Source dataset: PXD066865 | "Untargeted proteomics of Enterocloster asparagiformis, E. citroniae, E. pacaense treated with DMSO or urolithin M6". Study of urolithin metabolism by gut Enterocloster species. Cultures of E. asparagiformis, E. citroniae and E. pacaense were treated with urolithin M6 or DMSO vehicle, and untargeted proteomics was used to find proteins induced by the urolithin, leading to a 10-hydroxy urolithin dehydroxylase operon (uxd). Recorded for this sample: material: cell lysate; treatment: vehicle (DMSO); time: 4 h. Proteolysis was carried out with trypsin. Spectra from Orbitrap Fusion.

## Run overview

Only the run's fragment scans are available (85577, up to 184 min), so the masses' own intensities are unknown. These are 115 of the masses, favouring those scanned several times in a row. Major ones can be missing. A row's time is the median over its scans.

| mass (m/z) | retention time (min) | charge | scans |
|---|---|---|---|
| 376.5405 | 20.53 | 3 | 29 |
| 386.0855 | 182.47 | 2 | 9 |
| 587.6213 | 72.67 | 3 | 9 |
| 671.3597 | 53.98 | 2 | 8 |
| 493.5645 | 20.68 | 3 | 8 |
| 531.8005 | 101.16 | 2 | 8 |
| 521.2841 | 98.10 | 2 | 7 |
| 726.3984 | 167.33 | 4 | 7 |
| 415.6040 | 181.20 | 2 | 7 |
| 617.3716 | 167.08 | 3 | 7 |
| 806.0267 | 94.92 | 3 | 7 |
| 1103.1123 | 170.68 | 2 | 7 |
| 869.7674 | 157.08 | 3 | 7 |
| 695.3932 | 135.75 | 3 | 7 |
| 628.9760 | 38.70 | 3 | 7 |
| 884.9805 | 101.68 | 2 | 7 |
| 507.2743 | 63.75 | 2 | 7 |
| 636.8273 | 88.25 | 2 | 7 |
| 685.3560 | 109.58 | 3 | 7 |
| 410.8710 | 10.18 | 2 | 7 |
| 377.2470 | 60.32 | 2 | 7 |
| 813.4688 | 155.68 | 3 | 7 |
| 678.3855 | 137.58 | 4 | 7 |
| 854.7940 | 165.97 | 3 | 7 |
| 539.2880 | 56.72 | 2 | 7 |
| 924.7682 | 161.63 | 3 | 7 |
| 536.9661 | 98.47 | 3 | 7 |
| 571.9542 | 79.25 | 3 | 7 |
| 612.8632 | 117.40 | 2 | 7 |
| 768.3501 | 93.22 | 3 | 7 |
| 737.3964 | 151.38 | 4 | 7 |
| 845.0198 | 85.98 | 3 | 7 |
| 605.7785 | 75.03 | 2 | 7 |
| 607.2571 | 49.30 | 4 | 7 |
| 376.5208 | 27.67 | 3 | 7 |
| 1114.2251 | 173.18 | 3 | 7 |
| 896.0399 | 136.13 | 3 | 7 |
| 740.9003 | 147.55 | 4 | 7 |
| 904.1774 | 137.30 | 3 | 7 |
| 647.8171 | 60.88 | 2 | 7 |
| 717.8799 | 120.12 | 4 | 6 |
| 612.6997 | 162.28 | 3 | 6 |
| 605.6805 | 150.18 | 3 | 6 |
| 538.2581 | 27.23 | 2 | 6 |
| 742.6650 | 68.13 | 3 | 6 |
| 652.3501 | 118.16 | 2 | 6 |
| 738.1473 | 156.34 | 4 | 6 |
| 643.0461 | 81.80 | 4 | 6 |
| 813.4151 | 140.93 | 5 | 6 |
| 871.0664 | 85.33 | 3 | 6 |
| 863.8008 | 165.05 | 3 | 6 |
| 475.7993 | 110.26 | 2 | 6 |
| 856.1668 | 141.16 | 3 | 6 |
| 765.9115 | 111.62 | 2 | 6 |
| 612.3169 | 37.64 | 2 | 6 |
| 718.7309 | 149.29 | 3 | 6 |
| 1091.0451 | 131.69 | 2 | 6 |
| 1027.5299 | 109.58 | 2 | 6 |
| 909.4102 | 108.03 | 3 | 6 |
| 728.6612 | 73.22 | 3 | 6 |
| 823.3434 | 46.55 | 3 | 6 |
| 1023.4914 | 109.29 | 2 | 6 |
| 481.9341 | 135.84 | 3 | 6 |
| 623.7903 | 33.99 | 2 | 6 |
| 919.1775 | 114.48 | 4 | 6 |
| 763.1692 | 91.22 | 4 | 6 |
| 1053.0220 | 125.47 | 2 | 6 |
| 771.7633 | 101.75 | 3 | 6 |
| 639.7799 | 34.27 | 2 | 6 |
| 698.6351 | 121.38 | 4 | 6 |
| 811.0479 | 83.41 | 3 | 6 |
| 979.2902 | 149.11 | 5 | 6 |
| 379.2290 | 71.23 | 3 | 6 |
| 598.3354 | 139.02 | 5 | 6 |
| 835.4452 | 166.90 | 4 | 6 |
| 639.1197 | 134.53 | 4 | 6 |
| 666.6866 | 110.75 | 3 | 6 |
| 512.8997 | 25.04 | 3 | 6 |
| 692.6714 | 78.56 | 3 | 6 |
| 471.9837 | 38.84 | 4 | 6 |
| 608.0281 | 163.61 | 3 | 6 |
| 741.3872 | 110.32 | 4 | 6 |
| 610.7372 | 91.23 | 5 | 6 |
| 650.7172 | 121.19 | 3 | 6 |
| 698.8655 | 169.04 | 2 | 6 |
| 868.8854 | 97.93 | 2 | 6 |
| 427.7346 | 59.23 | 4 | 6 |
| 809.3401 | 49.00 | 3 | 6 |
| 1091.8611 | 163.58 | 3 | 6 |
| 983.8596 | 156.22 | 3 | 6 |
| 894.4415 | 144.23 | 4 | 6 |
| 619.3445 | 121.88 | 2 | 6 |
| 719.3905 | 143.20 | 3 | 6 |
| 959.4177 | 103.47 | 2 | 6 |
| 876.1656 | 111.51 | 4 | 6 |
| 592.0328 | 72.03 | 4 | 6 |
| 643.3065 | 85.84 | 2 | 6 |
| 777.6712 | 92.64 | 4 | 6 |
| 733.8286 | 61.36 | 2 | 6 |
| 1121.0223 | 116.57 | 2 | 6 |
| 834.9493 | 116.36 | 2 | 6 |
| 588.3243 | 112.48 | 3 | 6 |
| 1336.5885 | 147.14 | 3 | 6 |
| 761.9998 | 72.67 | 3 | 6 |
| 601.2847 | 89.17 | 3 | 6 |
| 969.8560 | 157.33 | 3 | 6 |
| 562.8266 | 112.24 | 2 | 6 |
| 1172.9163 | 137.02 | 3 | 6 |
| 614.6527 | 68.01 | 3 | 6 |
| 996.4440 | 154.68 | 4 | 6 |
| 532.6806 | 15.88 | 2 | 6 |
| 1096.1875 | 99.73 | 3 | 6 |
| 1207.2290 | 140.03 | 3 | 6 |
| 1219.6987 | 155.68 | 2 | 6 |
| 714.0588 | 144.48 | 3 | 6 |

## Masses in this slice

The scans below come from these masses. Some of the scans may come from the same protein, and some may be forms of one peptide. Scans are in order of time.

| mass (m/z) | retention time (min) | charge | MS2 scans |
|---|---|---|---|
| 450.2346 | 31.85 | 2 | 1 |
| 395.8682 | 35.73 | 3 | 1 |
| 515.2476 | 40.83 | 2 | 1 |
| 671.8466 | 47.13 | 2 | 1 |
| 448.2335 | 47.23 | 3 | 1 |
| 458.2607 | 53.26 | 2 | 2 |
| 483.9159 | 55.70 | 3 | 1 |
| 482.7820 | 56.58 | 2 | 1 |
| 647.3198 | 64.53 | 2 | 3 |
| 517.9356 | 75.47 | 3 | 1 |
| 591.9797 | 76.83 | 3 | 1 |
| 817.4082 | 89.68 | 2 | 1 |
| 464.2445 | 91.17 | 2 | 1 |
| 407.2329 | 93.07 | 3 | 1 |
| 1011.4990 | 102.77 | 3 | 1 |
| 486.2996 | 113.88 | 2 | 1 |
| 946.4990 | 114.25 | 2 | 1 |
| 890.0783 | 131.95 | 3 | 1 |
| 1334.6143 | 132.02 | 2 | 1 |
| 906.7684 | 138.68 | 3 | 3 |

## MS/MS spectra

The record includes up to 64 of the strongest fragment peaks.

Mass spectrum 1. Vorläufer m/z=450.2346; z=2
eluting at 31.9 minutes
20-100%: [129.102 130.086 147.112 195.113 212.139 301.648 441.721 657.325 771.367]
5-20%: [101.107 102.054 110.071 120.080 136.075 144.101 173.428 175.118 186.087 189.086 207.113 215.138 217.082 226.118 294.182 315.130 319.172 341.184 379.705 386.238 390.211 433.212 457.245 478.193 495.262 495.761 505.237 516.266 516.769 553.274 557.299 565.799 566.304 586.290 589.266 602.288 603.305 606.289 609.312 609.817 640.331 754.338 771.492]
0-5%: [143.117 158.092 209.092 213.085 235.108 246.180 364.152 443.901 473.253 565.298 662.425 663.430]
Candidate: KNAEYFK
Probability correct: 0.99
From: DegT/DnrJ/EryC1/StrS aminotransferase family protein (CLOSTASPAR_01057, C0CVQ4, [Clostridium] asparagiforme)
Annotated peaks: 147.112 [y1]; 294.182 [y2]; 457.245 [y3]; 586.290 [y4]; 657.325 [y5]; 771.367 [y6]; 606.289 [b5]; 129.102 [y1-H2O]; 130.086 [y1-NH3]; 754.338 [y6-NH3]; 226.118 [b2-NH3]; 589.266 [b5-NH3]; 101.107 [a1]; 441.721 [precursor-NH3(2+)]; 315.130 [NAE internal]; 364.152 [AEY internal]; 478.193 [NAEY internal]; 102.054 [imm. E]; 120.080 [imm. F]; 136.075 [imm. Y]

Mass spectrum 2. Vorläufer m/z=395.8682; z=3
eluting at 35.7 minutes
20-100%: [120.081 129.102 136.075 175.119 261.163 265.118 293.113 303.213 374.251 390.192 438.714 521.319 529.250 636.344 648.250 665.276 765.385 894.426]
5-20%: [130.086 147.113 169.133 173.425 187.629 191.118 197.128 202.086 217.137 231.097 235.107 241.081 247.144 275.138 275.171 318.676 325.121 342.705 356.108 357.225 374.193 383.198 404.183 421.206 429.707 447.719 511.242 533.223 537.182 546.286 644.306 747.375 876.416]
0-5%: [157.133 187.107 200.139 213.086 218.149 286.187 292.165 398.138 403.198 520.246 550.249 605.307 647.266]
Candidate: KYEEDFAKR
Probability correct: 0.99
From: DegT/DnrJ/EryC1/StrS aminotransferase family protein (CLOSTASPAR_01057, C0CVQ4, [Clostridium] asparagiforme)
Annotated peaks: 175.119 [y1]; 303.213 [y2]; 374.251 [y3]; 187.629 [y3(2+)]; 521.319 [y4]; 261.163 [y4(2+)]; 636.344 [y5]; 318.676 [y5(2+)]; 765.385 [y6]; 383.198 [y6(2+)]; 894.426 [y7]; 447.719 [y7(2+)]; 529.250 [y8(2+)]; 292.165 [b2]; 421.206 [b3]; 550.249 [b4]; 665.276 [b5]; 286.187 [y2-NH3]; 357.225 [y3-NH3]; 747.375 [y6-H2O]; 374.193 [y6-H2O(2+)]; 876.416 [y7-H2O]; 438.714 [y7-H2O(2+)]; 520.246 [y8-H2O(2+)]; 275.138 [b2-NH3]; 403.198 [b3-H2O]; 404.183 [b3-NH3]; 533.223 [b4-NH3]; 647.266 [b5-H2O]; 648.250 [b5-NH3]; 390.192 [precursor-NH3(3+)]; 200.139 [AK internal]; 265.118 [YE-CO internal]; 293.113 [YE internal]; 537.182 [YEED internal]; 120.081 [imm. F]; 136.075 [imm. Y]

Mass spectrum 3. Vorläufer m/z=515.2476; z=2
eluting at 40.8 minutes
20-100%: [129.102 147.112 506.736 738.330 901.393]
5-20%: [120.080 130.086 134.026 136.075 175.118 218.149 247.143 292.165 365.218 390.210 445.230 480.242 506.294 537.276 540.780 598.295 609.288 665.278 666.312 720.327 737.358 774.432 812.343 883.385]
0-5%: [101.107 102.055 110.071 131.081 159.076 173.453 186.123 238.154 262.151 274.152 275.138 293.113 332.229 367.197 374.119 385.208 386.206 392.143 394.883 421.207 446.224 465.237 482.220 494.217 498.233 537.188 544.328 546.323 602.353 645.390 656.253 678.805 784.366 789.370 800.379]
Against scan 2, this peptide measures about 156.10 Da lighter. The peaks in common include that scan's b2, b3 and b5. Shifted by that mass: scan 2's y2 to 147.112 (y1 here), y3 to 218.149 (y2 here), y4 to 365.218 (y3 here), y5 to 480.242 (y4 here), y6 to 609.288 (y5 here).
Candidate: KYEEDFAK
Probability correct: 0.99
From: DegT/DnrJ/EryC1/StrS aminotransferase family protein (CLOSTASPAR_01057, C0CVQ4, [Clostridium] asparagiforme)
Annotated peaks: 147.112 [y1]; 218.149 [y2]; 365.218 [y3]; 480.242 [y4]; 609.288 [y5]; 738.330 [y6]; 901.393 [y7]; 292.165 [b2]; 421.207 [b3]; 665.278 [b5]; 812.343 [b6]; 883.385 [b7]; 129.102 [y1-H2O]; 130.086 [y1-NH3]; 720.327 [y6-H2O]; 274.152 [b2-H2O]; 275.138 [b2-NH3]; 101.107 [a1]; 506.736 [precursor-NH3(2+)]; 293.113 [YE internal]; 374.119 [EED internal]; 392.143 [EDF internal]; 102.055 [imm. E]; 120.080 [imm. F]; 136.075 [imm. Y]

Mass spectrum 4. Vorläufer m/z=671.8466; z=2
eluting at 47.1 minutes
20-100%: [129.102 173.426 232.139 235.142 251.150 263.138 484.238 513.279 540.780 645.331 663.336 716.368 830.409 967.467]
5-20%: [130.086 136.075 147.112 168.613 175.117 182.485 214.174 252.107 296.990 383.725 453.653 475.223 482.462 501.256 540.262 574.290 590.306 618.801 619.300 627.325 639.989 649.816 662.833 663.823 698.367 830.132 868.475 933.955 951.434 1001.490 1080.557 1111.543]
Candidate: YVIHNAAVQDGR
Probability correct: 0.99
From: glutamine synthetase (glnA, C0CZ58, [Clostridium] asparagiforme)
Annotated peaks: 175.117 [y1]; 232.139 [y2]; 475.223 [y4]; 574.290 [y5]; 645.331 [y6]; 716.368 [y7]; 830.409 [y8]; 967.467 [y9]; 484.238 [y9(2+)]; 1080.557 [y10]; 540.780 [y10(2+)]; 590.306 [y11(2+)]; 263.138 [b2]; 513.279 [b4]; 627.325 [b5]; 698.367 [b6]; 868.475 [b8]; 1111.543 [b10]; 235.142 [a2]; 662.833 [precursor-H2O(2+)]; 663.336 [precursor-NH3(2+)]; 251.150 [IH internal]; 252.107 [HN internal]; 136.075 [imm. Y]

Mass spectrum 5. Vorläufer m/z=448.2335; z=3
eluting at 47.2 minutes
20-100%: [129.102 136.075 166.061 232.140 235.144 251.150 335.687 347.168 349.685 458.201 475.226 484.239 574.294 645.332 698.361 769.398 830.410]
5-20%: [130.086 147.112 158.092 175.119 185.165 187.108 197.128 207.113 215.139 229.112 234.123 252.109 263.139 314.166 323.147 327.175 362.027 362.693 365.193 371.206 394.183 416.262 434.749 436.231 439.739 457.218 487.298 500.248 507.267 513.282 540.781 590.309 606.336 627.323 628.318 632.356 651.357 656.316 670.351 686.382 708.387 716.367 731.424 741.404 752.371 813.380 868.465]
The same neutral mass as scan 4, at another charge and at about the same time. Recurring here: scan 4's y4, y5, y6, y7, y8, y9(2+), y10(2+) and y11(2+).
Candidate: YVIHNAAVQDGR
Probability correct: 0.99
From: glutamine synthetase (glnA, C0CZ58, [Clostridium] asparagiforme)
Annotated peaks: 175.119 [y1]; 232.140 [y2]; 347.168 [y3]; 475.226 [y4]; 574.294 [y5]; 645.332 [y6]; 716.367 [y7]; 830.410 [y8]; 484.239 [y9(2+)]; 540.781 [y10(2+)]; 590.309 [y11(2+)]; 263.139 [b2]; 513.282 [b4]; 627.323 [b5]; 314.166 [b5(2+)]; 698.361 [b6]; 349.685 [b6(2+)]; 769.398 [b7]; 868.465 [b8]; 158.092 [y1-NH3]; 457.218 [y4-H2O]; 458.201 [y4-NH3]; 229.112 [y4-H2O(2+)]; 813.380 [y8-NH3]; 752.371 [b7-NH3]; 235.144 [a2]; 741.404 [a7]; 251.150 [IH internal]; 252.109 [HN internal]; 323.147 [HNA internal]; 365.193 [IHN internal]; 394.183 [HNAA internal]; 436.231 [IHNA internal]; 136.075 [imm. Y]

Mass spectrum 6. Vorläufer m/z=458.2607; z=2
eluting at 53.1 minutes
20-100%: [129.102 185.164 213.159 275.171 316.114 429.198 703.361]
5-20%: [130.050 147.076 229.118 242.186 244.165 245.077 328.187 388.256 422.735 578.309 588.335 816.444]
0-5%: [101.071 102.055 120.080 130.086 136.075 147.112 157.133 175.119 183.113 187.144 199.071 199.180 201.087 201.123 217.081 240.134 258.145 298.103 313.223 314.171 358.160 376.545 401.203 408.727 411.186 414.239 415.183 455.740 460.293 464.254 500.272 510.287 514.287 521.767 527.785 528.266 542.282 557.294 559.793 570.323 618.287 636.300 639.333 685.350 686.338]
Candidate: VLDEAIKQ
Probability correct: 0.99
From: DegT/DnrJ/EryC1/StrS aminotransferase family protein (CLOSTASPAR_01057, C0CVQ4, [Clostridium] asparagiforme)
Annotated peaks: 147.076 [y1]; 275.171 [y2]; 388.256 [y3]; 588.335 [y5]; 703.361 [y6]; 816.444 [y7]; 408.727 [y7(2+)]; 213.159 [b2]; 328.187 [b3]; 528.266 [b5]; 130.050 [y1-NH3]; 258.145 [y2-NH3]; 570.323 [y5-H2O]; 685.350 [y6-H2O]; 686.338 [y6-NH3]; 185.164 [a2]; 500.272 [a5]; 201.087 [EA internal]; 201.123 [LD-CO internal]; 217.081 [DE-CO internal]; 229.118 [LD internal]; 242.186 [IK internal]; 245.077 [DE internal]; 298.103 [DEA-H2O internal]; 313.223 [AIK internal]; 314.171 [EAI internal]; 316.114 [DEA internal]; 358.160 [LDE internal]; 429.198 [LDEA internal]; 101.071 [imm. Q]; 102.055 [imm. E]

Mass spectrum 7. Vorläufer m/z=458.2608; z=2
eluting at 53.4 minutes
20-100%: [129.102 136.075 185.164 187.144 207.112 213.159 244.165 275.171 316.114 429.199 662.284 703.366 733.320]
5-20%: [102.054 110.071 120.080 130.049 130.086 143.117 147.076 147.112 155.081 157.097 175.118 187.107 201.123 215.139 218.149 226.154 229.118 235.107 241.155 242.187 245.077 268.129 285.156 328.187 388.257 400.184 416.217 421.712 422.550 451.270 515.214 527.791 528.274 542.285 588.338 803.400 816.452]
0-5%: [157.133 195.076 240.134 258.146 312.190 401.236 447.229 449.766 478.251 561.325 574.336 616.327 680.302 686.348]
Same precursor as scan 6 and at about the same time. Recurring here: that scan's b3, b5, y1, y2, y3, y5, y6 and y7.
Candidate: VLDEAIKQ
Probability correct: 0.98
From: DegT/DnrJ/EryC1/StrS aminotransferase family protein (CLOSTASPAR_01057, C0CVQ4, [Clostridium] asparagiforme)
Annotated peaks: 147.076 [y1]; 275.171 [y2]; 388.257 [y3]; 588.338 [y5]; 703.366 [y6]; 816.452 [y7]; 213.159 [b2]; 328.187 [b3]; 528.274 [b5]; 130.049 [y1-NH3]; 258.146 [y2-NH3]; 686.348 [y6-NH3]; 185.164 [a2]; 316.114 [DEA internal]; 429.199 [LDEA internal]; 102.054 [imm. E]

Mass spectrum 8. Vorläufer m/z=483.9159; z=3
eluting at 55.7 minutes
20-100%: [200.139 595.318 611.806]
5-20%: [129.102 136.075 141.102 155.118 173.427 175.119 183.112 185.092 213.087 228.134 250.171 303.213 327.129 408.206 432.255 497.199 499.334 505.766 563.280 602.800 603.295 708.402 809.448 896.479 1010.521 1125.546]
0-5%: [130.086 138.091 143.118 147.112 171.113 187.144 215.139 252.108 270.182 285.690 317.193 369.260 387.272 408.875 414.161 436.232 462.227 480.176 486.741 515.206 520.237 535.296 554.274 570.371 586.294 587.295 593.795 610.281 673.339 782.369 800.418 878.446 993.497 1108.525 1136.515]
Candidate: NLPDNSTIYEKR
Probability correct: 0.99
From: DegT/DnrJ/EryC1/StrS aminotransferase family protein (CLOSTASPAR_01057, C0CVQ4, [Clostridium] asparagiforme)
Annotated peaks: 175.119 [y1]; 303.213 [y2]; 432.255 [y3]; 595.318 [y4]; 708.402 [y5]; 809.448 [y6]; 896.479 [y7]; 1010.521 [y8]; 505.766 [y8(2+)]; 1125.546 [y9]; 563.280 [y9(2+)]; 611.806 [y10(2+)]; 408.206 [y10(3+)]; 228.134 [b2]; 993.497 [y8-NH3]; 1108.525 [y9-NH3]; 554.274 [y9-H2O(2+)]; 602.800 [y10-H2O(2+)]; 603.295 [y10-NH3(2+)]; 200.139 [a2]; 185.092 [PD-CO internal]; 187.144 [TI-CO internal]; 213.087 [PD internal]; 215.139 [TI internal]; 327.129 [PDN internal]; 414.161 [PDNS internal]; 515.206 [PDNST internal]; 136.075 [imm. Y]

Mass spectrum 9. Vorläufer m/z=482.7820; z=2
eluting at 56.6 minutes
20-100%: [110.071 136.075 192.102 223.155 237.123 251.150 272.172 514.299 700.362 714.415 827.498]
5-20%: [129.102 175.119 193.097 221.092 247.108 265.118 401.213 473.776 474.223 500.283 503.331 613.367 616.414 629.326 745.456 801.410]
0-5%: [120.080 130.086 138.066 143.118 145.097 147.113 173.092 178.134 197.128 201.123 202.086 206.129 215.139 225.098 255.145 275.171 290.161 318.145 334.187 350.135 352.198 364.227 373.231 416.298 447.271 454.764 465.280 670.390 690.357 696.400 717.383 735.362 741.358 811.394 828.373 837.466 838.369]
Candidate: HITIPVER
Probability correct: 0.99
From: glutamine synthetase (glnA, C0CZ58, [Clostridium] asparagiforme)
Annotated peaks: 175.119 [y1]; 500.283 [y4]; 613.367 [y5]; 714.415 [y6]; 827.498 [y7]; 251.150 [b2]; 352.198 [b3]; 465.280 [b4]; 696.400 [y6-H2O]; 334.187 [b3-H2O]; 447.271 [b4-H2O]; 223.155 [a2]; 473.776 [precursor-H2O(2+)]; 197.128 [PV internal]; 215.139 [IT internal]; 110.071 [imm. H]
Probably mixed in: YTADLEPR, 2+, precursor 482.74. Ions: 265.118 [b2]; 272.172 [y2]; 401.213 [y3]; 514.299 [y4]; 629.326 [y5]; 700.362 [y6]; 801.410 [y7]

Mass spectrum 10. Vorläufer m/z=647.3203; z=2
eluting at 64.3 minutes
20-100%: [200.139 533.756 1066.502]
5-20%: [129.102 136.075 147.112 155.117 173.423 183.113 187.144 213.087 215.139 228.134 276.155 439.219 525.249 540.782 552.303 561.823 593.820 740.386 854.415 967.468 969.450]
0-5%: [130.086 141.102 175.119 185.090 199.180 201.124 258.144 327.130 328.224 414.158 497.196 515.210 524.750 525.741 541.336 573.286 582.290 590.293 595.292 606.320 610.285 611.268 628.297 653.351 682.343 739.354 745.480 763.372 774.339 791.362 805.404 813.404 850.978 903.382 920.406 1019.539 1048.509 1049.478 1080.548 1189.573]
Compared with scan 8, this peptide measures about 156.10 Da lighter. Recurring here: that scan's b2. Shifted by that mass: that scan's y2 to 147.112 (y1 here), y3 to 276.155 (y2 here), y4 to 439.219 (y3 here), y5 to 552.303 (y4 here), y6 to 653.351 (y5 here).
Candidate: NLPDNSTIYEK
Probability correct: 0.99
From: DegT/DnrJ/EryC1/StrS aminotransferase family protein (CLOSTASPAR_01057, C0CVQ4, [Clostridium] asparagiforme)
Annotated peaks: 147.112 [y1]; 276.155 [y2]; 439.219 [y3]; 552.303 [y4]; 653.351 [y5]; 740.386 [y6]; 854.415 [y7]; 969.450 [y8]; 1066.502 [y9]; 533.756 [y9(2+)]; 590.293 [y10(2+)]; 228.134 [b2]; 129.102 [y1-H2O]; 130.086 [y1-NH3]; 258.144 [y2-H2O]; 1049.478 [y9-NH3]; 524.750 [y9-H2O(2+)]; 200.139 [a2]; 185.090 [PD-CO internal]; 187.144 [TI-CO internal]; 213.087 [PD internal]; 215.139 [TI internal]; 327.130 [PDN internal]; 414.158 [PDNS internal]; 515.210 [PDNST internal]; 628.297 [PDNSTI internal]; 136.075 [imm. Y]

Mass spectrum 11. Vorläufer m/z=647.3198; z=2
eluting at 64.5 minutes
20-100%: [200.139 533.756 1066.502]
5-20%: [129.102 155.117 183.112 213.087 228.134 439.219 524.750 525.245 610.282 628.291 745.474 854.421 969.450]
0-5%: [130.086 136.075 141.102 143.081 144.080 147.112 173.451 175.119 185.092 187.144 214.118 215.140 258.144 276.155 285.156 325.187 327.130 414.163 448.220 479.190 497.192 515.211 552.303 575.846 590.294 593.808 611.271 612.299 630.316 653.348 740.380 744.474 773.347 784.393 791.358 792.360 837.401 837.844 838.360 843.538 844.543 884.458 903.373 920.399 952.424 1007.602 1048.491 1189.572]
The same precursor as scan 10 and at about the same time. The peaks in common include scan 10's y4, y5, y6, y7, y8, y9, y9(2+) and y10(2+).
Candidate: NLPDNSTIYEK
Probability correct: 0.99
From: DegT/DnrJ/EryC1/StrS aminotransferase family protein (CLOSTASPAR_01057, C0CVQ4, [Clostridium] asparagiforme)
Annotated peaks: 147.112 [y1]; 276.155 [y2]; 439.219 [y3]; 552.303 [y4]; 653.348 [y5]; 740.380 [y6]; 854.421 [y7]; 969.450 [y8]; 1066.502 [y9]; 533.756 [y9(2+)]; 590.294 [y10(2+)]; 228.134 [b2]; 325.187 [b3]; 129.102 [y1-H2O]; 130.086 [y1-NH3]; 258.144 [y2-H2O]; 952.424 [y8-NH3]; 1048.491 [y9-H2O]; 524.750 [y9-H2O(2+)]; 525.245 [y9-NH3(2+)]; 837.401 [b8-H2O]; 200.139 [a2]; 185.092 [PD-CO internal]; 187.144 [TI-CO internal]; 213.087 [PD internal]; 215.140 [TI internal]; 327.130 [PDN internal]; 414.163 [PDNS internal]; 515.211 [PDNST internal]; 628.291 [PDNSTI internal]; 136.075 [imm. Y]

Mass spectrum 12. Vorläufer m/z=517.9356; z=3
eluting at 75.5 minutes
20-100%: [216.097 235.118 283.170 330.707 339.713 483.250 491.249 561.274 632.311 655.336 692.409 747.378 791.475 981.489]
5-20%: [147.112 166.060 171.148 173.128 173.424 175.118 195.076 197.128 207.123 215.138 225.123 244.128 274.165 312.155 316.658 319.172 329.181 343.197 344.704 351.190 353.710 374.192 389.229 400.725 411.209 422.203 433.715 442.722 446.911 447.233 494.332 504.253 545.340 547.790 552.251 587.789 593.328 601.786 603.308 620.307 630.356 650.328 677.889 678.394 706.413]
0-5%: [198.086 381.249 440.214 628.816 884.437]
Candidate: ELSQIPHPAEFQR
Probability correct: 0.99
From: glutamine synthetase (glnA, C0CZ58, [Clostridium] asparagiforme)
Annotated peaks: 175.118 [y1]; 650.328 [y5]; 747.378 [y6]; 374.192 [y6(2+)]; 884.437 [y7]; 442.722 [y7(2+)]; 981.489 [y8]; 491.249 [y8(2+)]; 547.790 [y9(2+)]; 655.336 [y11(2+)]; 561.274 [y4-H2O]; 632.311 [y5-H2O]; 316.658 [y5-H2O(2+)]; 433.715 [y7-H2O(2+)]; 603.308 [y10-NH3(2+)]; 225.123 [b2-H2O]; 312.155 [b3-H2O]; 440.214 [b4-H2O]; 215.138 [a2]; 329.181 [LSQ internal]

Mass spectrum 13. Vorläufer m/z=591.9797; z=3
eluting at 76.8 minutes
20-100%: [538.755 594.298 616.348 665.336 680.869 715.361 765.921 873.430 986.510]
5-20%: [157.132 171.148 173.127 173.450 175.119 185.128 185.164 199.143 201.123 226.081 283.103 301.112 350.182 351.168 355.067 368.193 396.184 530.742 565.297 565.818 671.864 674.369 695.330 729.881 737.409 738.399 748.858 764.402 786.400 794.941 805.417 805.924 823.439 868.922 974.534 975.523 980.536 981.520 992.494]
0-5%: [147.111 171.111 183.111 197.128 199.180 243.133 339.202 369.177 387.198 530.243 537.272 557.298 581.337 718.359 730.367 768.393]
Candidate: ENGIETRPIVAGNFTR
Probability correct: 0.99
From: DegT/DnrJ/EryC1/StrS aminotransferase family protein (CLOSTASPAR_01057, C0CVQ4, [Clostridium] asparagiforme)
Annotated peaks: 175.119 [y1]; 537.272 [y4]; 594.298 [y5]; 665.336 [y6]; 764.402 [y7]; 974.534 [y9]; 565.818 [y10(2+)]; 616.348 [y11(2+)]; 680.869 [y12(2+)]; 737.409 [y13(2+)]; 765.921 [y14(2+)]; 301.112 [b3]; 671.864 [y12-H2O(2+)]; 226.081 [b2-H2O]; 283.103 [b3-H2O]; 396.184 [b4-H2O]; 171.111 [GI internal]; 243.133 [IE internal]; 387.198 [ETR internal]

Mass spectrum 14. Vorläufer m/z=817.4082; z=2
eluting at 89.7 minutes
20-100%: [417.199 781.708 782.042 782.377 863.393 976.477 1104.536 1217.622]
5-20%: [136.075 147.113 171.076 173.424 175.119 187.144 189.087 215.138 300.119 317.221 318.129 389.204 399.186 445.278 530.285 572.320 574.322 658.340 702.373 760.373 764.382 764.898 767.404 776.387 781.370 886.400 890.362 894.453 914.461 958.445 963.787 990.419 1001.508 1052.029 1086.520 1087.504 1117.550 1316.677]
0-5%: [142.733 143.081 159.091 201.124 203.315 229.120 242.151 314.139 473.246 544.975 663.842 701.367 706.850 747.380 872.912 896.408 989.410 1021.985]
Candidate: STEVLQIC[+58.0055]QEQGIK
Probability correct: 0.90
From: glutamine synthetase (glnA, C0CZ58, [Clostridium] asparagiforme)
Annotated peaks: 147.113 [y1]; 317.221 [y3]; 445.278 [y4]; 574.322 [y5]; 702.373 [y6]; 863.393 [y7]; 976.477 [y8]; 1104.536 [y9]; 1217.622 [y10]; 1316.677 [y11]; 189.087 [b2]; 318.129 [b3]; 417.199 [b4]; 530.285 [b5]; 658.340 [b6]; 1086.520 [y9-H2O]; 1087.504 [y9-NH3]; 764.898 [y13-H2O(2+)]; 171.076 [b2-H2O]; 300.119 [b3-H2O]; 399.186 [b4-H2O]; 389.204 [a4]; 201.124 [EV-CO internal]; 229.120 [EV internal]; 242.151 [LQ internal]

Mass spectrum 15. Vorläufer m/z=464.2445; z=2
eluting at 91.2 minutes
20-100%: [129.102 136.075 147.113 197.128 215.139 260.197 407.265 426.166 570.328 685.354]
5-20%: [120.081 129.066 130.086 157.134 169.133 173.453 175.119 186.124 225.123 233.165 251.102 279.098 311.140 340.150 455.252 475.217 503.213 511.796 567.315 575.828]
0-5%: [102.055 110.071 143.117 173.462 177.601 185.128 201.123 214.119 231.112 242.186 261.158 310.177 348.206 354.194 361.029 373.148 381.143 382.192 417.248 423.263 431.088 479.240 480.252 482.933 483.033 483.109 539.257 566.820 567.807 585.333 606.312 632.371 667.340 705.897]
Candidate: EIDYFIK
Probability correct: 0.95
From: DegT/DnrJ/EryC1/StrS aminotransferase family protein (CLOSTASPAR_01057, C0CVQ4, [Clostridium] asparagiforme)
Annotated peaks: 147.113 [y1]; 260.197 [y2]; 407.265 [y3]; 570.328 [y4]; 685.354 [y5]; 129.102 [y1-H2O]; 130.086 [y1-NH3]; 242.186 [y2-H2O]; 667.340 [y5-H2O]; 225.123 [b2-H2O]; 340.150 [b3-H2O]; 503.213 [b4-H2O]; 102.055 [a1]; 215.139 [a2]; 233.165 [FI-CO internal]; 251.102 [DY-CO internal]; 261.158 [FI internal]; 279.098 [DY internal]; 311.140 [YF internal]; 426.166 [DYF internal]; 120.081 [imm. F]; 136.075 [imm. Y]

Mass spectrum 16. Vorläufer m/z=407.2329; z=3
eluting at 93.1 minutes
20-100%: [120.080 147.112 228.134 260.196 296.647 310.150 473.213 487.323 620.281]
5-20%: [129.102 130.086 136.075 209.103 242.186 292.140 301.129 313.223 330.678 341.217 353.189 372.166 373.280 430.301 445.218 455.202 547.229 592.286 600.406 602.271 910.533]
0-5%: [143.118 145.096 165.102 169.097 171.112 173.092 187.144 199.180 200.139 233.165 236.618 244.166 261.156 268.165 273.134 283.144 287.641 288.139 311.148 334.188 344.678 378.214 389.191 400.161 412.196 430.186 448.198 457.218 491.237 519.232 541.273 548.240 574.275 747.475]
Candidate: TAHYFIGGLLK
Probability correct: 0.99
From: glutamine synthetase (glnA, C0CZ58, [Clostridium] asparagiforme)
Annotated peaks: 147.112 [y1]; 260.196 [y2]; 373.280 [y3]; 187.144 [y3(2+)]; 430.301 [y4]; 487.323 [y5]; 244.166 [y5(2+)]; 600.406 [y6]; 747.475 [y7]; 910.533 [y8]; 173.092 [b2]; 310.150 [b3]; 473.213 [b4]; 620.281 [b5]; 129.102 [y1-H2O]; 130.086 [y1-NH3]; 242.186 [y2-H2O]; 292.140 [b3-H2O]; 455.202 [b4-H2O]; 602.271 [b5-H2O]; 145.096 [a2]; 445.218 [a4]; 592.286 [a5]; 143.118 [IG-CO internal]; 171.112 [IG internal]; 209.103 [AH internal]; 228.134 [IGG internal]; 273.134 [HY-CO internal]; 301.129 [HY internal]; 341.217 [IGGL internal]; 372.166 [AHY internal]; 448.198 [HYF internal]; 519.232 [AHYF internal]; 120.080 [imm. F]; 136.075 [imm. Y]

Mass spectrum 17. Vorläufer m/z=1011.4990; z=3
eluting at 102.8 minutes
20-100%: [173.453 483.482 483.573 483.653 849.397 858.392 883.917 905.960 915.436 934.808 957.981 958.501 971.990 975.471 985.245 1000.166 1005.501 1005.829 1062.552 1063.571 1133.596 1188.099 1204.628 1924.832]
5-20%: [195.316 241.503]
Candidate: ETADNKGFQVPGGGGYHIAAPQDVAYTLR
Probability correct: 0.60
From: glutamine synthetase (glnA, C0CZ58, [Clostridium] asparagiforme), if the peptide is right
Annotated peaks: 1062.552 [y9]; 1133.596 [y10]; 1204.628 [y11]; 971.990 [y19(2+)]; 858.392 [b17(2+)]; 1005.501 [precursor-H2O(3+)]; 1005.829 [precursor-NH3(3+)]

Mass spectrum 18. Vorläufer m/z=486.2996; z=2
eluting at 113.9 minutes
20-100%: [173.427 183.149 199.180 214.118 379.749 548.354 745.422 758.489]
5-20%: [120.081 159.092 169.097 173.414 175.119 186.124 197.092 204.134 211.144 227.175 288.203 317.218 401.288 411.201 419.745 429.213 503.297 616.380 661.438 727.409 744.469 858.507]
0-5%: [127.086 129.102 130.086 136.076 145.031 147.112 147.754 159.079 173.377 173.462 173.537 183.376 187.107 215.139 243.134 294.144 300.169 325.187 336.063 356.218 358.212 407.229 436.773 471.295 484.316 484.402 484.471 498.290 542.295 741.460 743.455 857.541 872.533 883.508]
Candidate: LIEIWLGK
Probability correct: 0.99
From: glutamine synthetase (glnA, C0CZ58, [Clostridium] asparagiforme)
Annotated peaks: 147.112 [y1]; 204.134 [y2]; 317.218 [y3]; 503.297 [y4]; 616.380 [y5]; 745.422 [y6]; 858.507 [y7]; 227.175 [b2]; 356.218 [b3]; 129.102 [y1-H2O]; 130.086 [y1-NH3]; 186.124 [y2-H2O]; 187.107 [y2-NH3]; 727.409 [y6-H2O]; 199.180 [a2]; 411.201 [EIW-H2O internal]; 429.213 [EIW internal]; 542.295 [IEIW internal]; 159.092 [imm. W]
Probably mixed in: VNPLFILR, 2+, precursor 486.31. Ions: 175.119 [y1]; 214.118 [b2]; 288.203 [y2]; 401.288 [y3]; 548.354 [y4]; 661.438 [y5]; 758.489 [y6]; 872.533 [y7]

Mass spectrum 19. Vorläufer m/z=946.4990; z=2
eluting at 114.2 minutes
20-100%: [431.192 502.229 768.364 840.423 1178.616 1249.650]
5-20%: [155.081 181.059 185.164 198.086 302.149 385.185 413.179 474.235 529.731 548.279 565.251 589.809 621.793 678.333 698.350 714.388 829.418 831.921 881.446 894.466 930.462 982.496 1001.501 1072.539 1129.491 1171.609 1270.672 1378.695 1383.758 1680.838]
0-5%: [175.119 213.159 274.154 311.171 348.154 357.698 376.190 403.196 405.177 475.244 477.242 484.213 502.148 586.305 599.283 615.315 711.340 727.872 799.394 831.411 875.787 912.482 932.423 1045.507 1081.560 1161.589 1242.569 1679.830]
Candidate: LVPGFEAPVTIGYATSNR
Probability correct: 0.99
From: glutamine synthetase (glnA, C0CZ58, [Clostridium] asparagiforme)
Annotated peaks: 175.119 [y1]; 376.190 [y3]; 477.242 [y4]; 548.279 [y5]; 711.340 [y6]; 768.364 [y7]; 881.446 [y8]; 982.496 [y9]; 1081.560 [y10]; 1178.616 [y11]; 589.809 [y11(2+)]; 1249.650 [y12]; 1378.695 [y13]; 1679.830 [y16]; 840.423 [y16(2+)]; 213.159 [b2]; 714.388 [b7]; 1161.589 [y11-NH3]; 831.411 [y16-H2O(2+)]; 185.164 [a2]; 155.081 [PG internal]; 302.149 [PGF internal]; 348.154 [FEA internal]; 405.177 [GFEA internal]; 431.192 [PGFE internal]; 502.229 [PGFEA internal]; 599.283 [PGFEAP internal]; 1680.838 [y16 isotope]

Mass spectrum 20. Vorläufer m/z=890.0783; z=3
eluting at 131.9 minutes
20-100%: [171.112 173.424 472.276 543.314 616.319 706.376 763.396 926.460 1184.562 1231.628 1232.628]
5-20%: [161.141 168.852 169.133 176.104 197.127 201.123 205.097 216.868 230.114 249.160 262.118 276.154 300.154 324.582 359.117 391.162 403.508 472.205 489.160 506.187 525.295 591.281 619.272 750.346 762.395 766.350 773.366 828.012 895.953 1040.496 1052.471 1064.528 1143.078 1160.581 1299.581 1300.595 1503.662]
Candidate: FNEDIFTQGIGFDGSNYGYAPVEK
Probability correct: 0.99
From: glutamine synthetase (glnA, C0CZ58, [Clostridium] asparagiforme)
Annotated peaks: 276.154 [y2]; 472.276 [y4]; 543.314 [y5]; 706.376 [y6]; 763.396 [y7]; 926.460 [y8]; 1040.496 [y9]; 1184.562 [y11]; 1299.581 [y12]; 1503.662 [y14]; 262.118 [b2]; 391.162 [b3]; 506.187 [b4]; 619.272 [b5]; 766.350 [b6]; 1052.471 [b9]; 525.295 [y5-H2O]; 489.160 [b4-NH3]; 591.281 [a5]; 169.133 [PV-CO internal]; 171.112 [GI internal]; 197.127 [PV internal]; 205.097 [GF internal]; 230.114 [TQ internal]; 359.117 [NED internal]; 472.205 [NEDI internal]; 1300.595 [y12 isotope]

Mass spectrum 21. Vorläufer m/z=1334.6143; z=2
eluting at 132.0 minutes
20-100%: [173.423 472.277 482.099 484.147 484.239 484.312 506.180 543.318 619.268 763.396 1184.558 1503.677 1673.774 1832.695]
Same neutral mass as scan 20, in a different charge state and at about the same time. The peaks in common include that scan's b4, b5, y4, y5, y7, y11 and y14.
Candidate: FNEDIFTQGIGFDGSNYGYAPVEK
Probability correct: 0.90
From: glutamine synthetase (glnA, C0CZ58, [Clostridium] asparagiforme)
Annotated peaks: 472.277 [y4]; 543.318 [y5]; 763.396 [y7]; 1184.558 [y11]; 1503.677 [y14]; 1673.774 [y16]; 506.180 [b4]; 619.268 [b5]

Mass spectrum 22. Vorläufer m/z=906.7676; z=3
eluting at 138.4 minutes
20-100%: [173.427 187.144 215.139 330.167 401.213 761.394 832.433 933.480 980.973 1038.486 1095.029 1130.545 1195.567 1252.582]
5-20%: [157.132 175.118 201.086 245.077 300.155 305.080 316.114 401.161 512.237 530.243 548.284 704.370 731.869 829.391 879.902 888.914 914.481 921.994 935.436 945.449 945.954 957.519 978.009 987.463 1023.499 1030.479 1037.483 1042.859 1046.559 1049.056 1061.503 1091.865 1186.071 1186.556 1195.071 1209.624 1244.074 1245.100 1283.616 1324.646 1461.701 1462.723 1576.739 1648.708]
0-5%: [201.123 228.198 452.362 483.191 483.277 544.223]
Candidate: TLDEALDALEADHDYLTAGGVFPER
Probability correct: 0.99
From: glutamine synthetase (glnA, C0CZ58, [Clostridium] asparagiforme)
Annotated peaks: 175.118 [y1]; 401.213 [y3]; 548.284 [y4]; 704.370 [y6]; 761.394 [y7]; 832.433 [y8]; 933.480 [y9]; 1046.559 [y10]; 1209.624 [y11]; 1324.646 [y12]; 1461.701 [y13]; 1576.739 [y14]; 888.914 [y16(2+)]; 945.449 [y17(2+)]; 980.973 [y18(2+)]; 1038.486 [y19(2+)]; 1095.029 [y20(2+)]; 1130.545 [y21(2+)]; 1195.071 [y22(2+)]; 1252.582 [y23(2+)]; 215.139 [b2]; 330.167 [b3]; 530.243 [b5]; 829.391 [b8]; 879.902 [y16-H2O(2+)]; 1186.071 [y22-H2O(2+)]; 1186.556 [y22-NH3(2+)]; 1244.074 [y23-NH3(2+)]; 512.237 [b5-H2O]; 187.144 [a2]; 201.086 [EA internal]; 245.077 [DE internal]; 300.155 [ALD internal]; 316.114 [DEA internal]; 945.954 [y17(2+) isotope]; 1195.567 [y22(2+) isotope]

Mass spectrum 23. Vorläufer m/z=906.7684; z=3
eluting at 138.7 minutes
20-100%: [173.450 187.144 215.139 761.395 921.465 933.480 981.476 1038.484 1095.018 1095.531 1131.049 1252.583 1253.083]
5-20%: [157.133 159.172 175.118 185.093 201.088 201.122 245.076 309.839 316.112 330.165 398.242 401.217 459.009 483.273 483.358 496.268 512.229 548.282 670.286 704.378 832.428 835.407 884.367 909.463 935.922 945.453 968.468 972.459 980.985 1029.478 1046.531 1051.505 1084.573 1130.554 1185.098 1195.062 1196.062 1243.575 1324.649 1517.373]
Same precursor as scan 22 and at about the same time. The peaks in common include scan 22's y12, y17(2+), y18(2+), y19(2+), y20(2+), y21(2+), y22(2+) and y23(2+).
Candidate: TLDEALDALEADHDYLTAGGVFPER
Probability correct: 0.99
From: glutamine synthetase (glnA, C0CZ58, [Clostridium] asparagiforme)
Annotated peaks: 175.118 [y1]; 401.217 [y3]; 548.282 [y4]; 704.378 [y6]; 761.395 [y7]; 832.428 [y8]; 933.480 [y9]; 1324.649 [y12]; 945.453 [y17(2+)]; 980.985 [y18(2+)]; 1038.484 [y19(2+)]; 1095.018 [y20(2+)]; 1130.554 [y21(2+)]; 1195.062 [y22(2+)]; 1252.583 [y23(2+)]; 215.139 [b2]; 330.165 [b3]; 972.459 [y18-NH3(2+)]; 1029.478 [y19-H2O(2+)]; 1243.575 [y23-H2O(2+)]; 512.229 [b5-H2O]; 187.144 [a2]; 201.088 [EA internal]; 245.076 [DE internal]; 316.112 [DEA internal]; 1131.049 [y21(2+) isotope]; 1253.083 [y23(2+) isotope]

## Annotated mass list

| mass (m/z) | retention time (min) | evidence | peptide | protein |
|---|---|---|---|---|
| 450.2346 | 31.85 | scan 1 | KNAEYFK | DegT/DnrJ/EryC1/StrS aminotransferase family protein (C0CVQ4) |
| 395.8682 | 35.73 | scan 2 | KYEEDFAKR | DegT/DnrJ/EryC1/StrS aminotransferase family protein (C0CVQ4) |
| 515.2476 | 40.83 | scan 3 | KYEEDFAK | DegT/DnrJ/EryC1/StrS aminotransferase family protein (C0CVQ4) |
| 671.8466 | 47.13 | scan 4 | YVIHNAAVQDGR | glnA |
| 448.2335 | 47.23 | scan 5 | YVIHNAAVQDGR | glnA |
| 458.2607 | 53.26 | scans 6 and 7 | VLDEAIKQ | DegT/DnrJ/EryC1/StrS aminotransferase family protein (C0CVQ4) |
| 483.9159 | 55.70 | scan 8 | NLPDNSTIYEKR | DegT/DnrJ/EryC1/StrS aminotransferase family protein (C0CVQ4) |
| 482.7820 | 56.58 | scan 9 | HITIPVER | glnA |
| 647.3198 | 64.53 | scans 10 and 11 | NLPDNSTIYEK | DegT/DnrJ/EryC1/StrS aminotransferase family protein (C0CVQ4) |
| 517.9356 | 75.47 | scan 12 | ELSQIPHPAEFQR | glnA |
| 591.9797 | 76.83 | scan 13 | ENGIETRPIVAGNFTR | DegT/DnrJ/EryC1/StrS aminotransferase family protein (C0CVQ4) |
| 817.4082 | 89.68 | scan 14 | STEVLQIC[+58.0055]QEQGIK | glnA |
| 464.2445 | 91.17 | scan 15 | EIDYFIK | DegT/DnrJ/EryC1/StrS aminotransferase family protein (C0CVQ4) |
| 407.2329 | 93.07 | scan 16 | TAHYFIGGLLK | glnA |
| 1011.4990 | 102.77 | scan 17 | ETADNKGFQVPGGGGYHIAAPQDVAYTLR (uncertain) | glnA, if the peptide is right |
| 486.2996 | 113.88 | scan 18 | LIEIWLGK | glnA |
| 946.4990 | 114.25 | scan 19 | LVPGFEAPVTIGYATSNR | glnA |
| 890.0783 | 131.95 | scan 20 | FNEDIFTQGIGFDGSNYGYAPVEK | glnA |
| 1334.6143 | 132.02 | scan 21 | FNEDIFTQGIGFDGSNYGYAPVEK | glnA |
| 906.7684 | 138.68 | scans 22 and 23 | TLDEALDALEADHDYLTAGGVFPER | glnA |

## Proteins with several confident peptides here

- Scans 1, 2, 3, 6, 7, 8, 10, 11, 13 and 15: 8 peptides of DegT/DnrJ/EryC1/StrS aminotransferase family protein (CLOSTASPAR_01057, C0CVQ4, [Clostridium] asparagiforme). These scans cover residues 35-43, 217-228, 271-277, 321-336 and 374-388 of its 388 residues.
- Scans 4, 5, 9, 12, 14, 16, 18, 19, 20, 21, 22 and 23: 9 peptides of glutamine synthetase (glnA, C0CZ58, [Clostridium] asparagiforme). These scans cover residues 25-38, 53-84, 262-273, 316-326, 345-362, 441-473 and 480-492 of its 496 residues. Scan 17 may belong here too.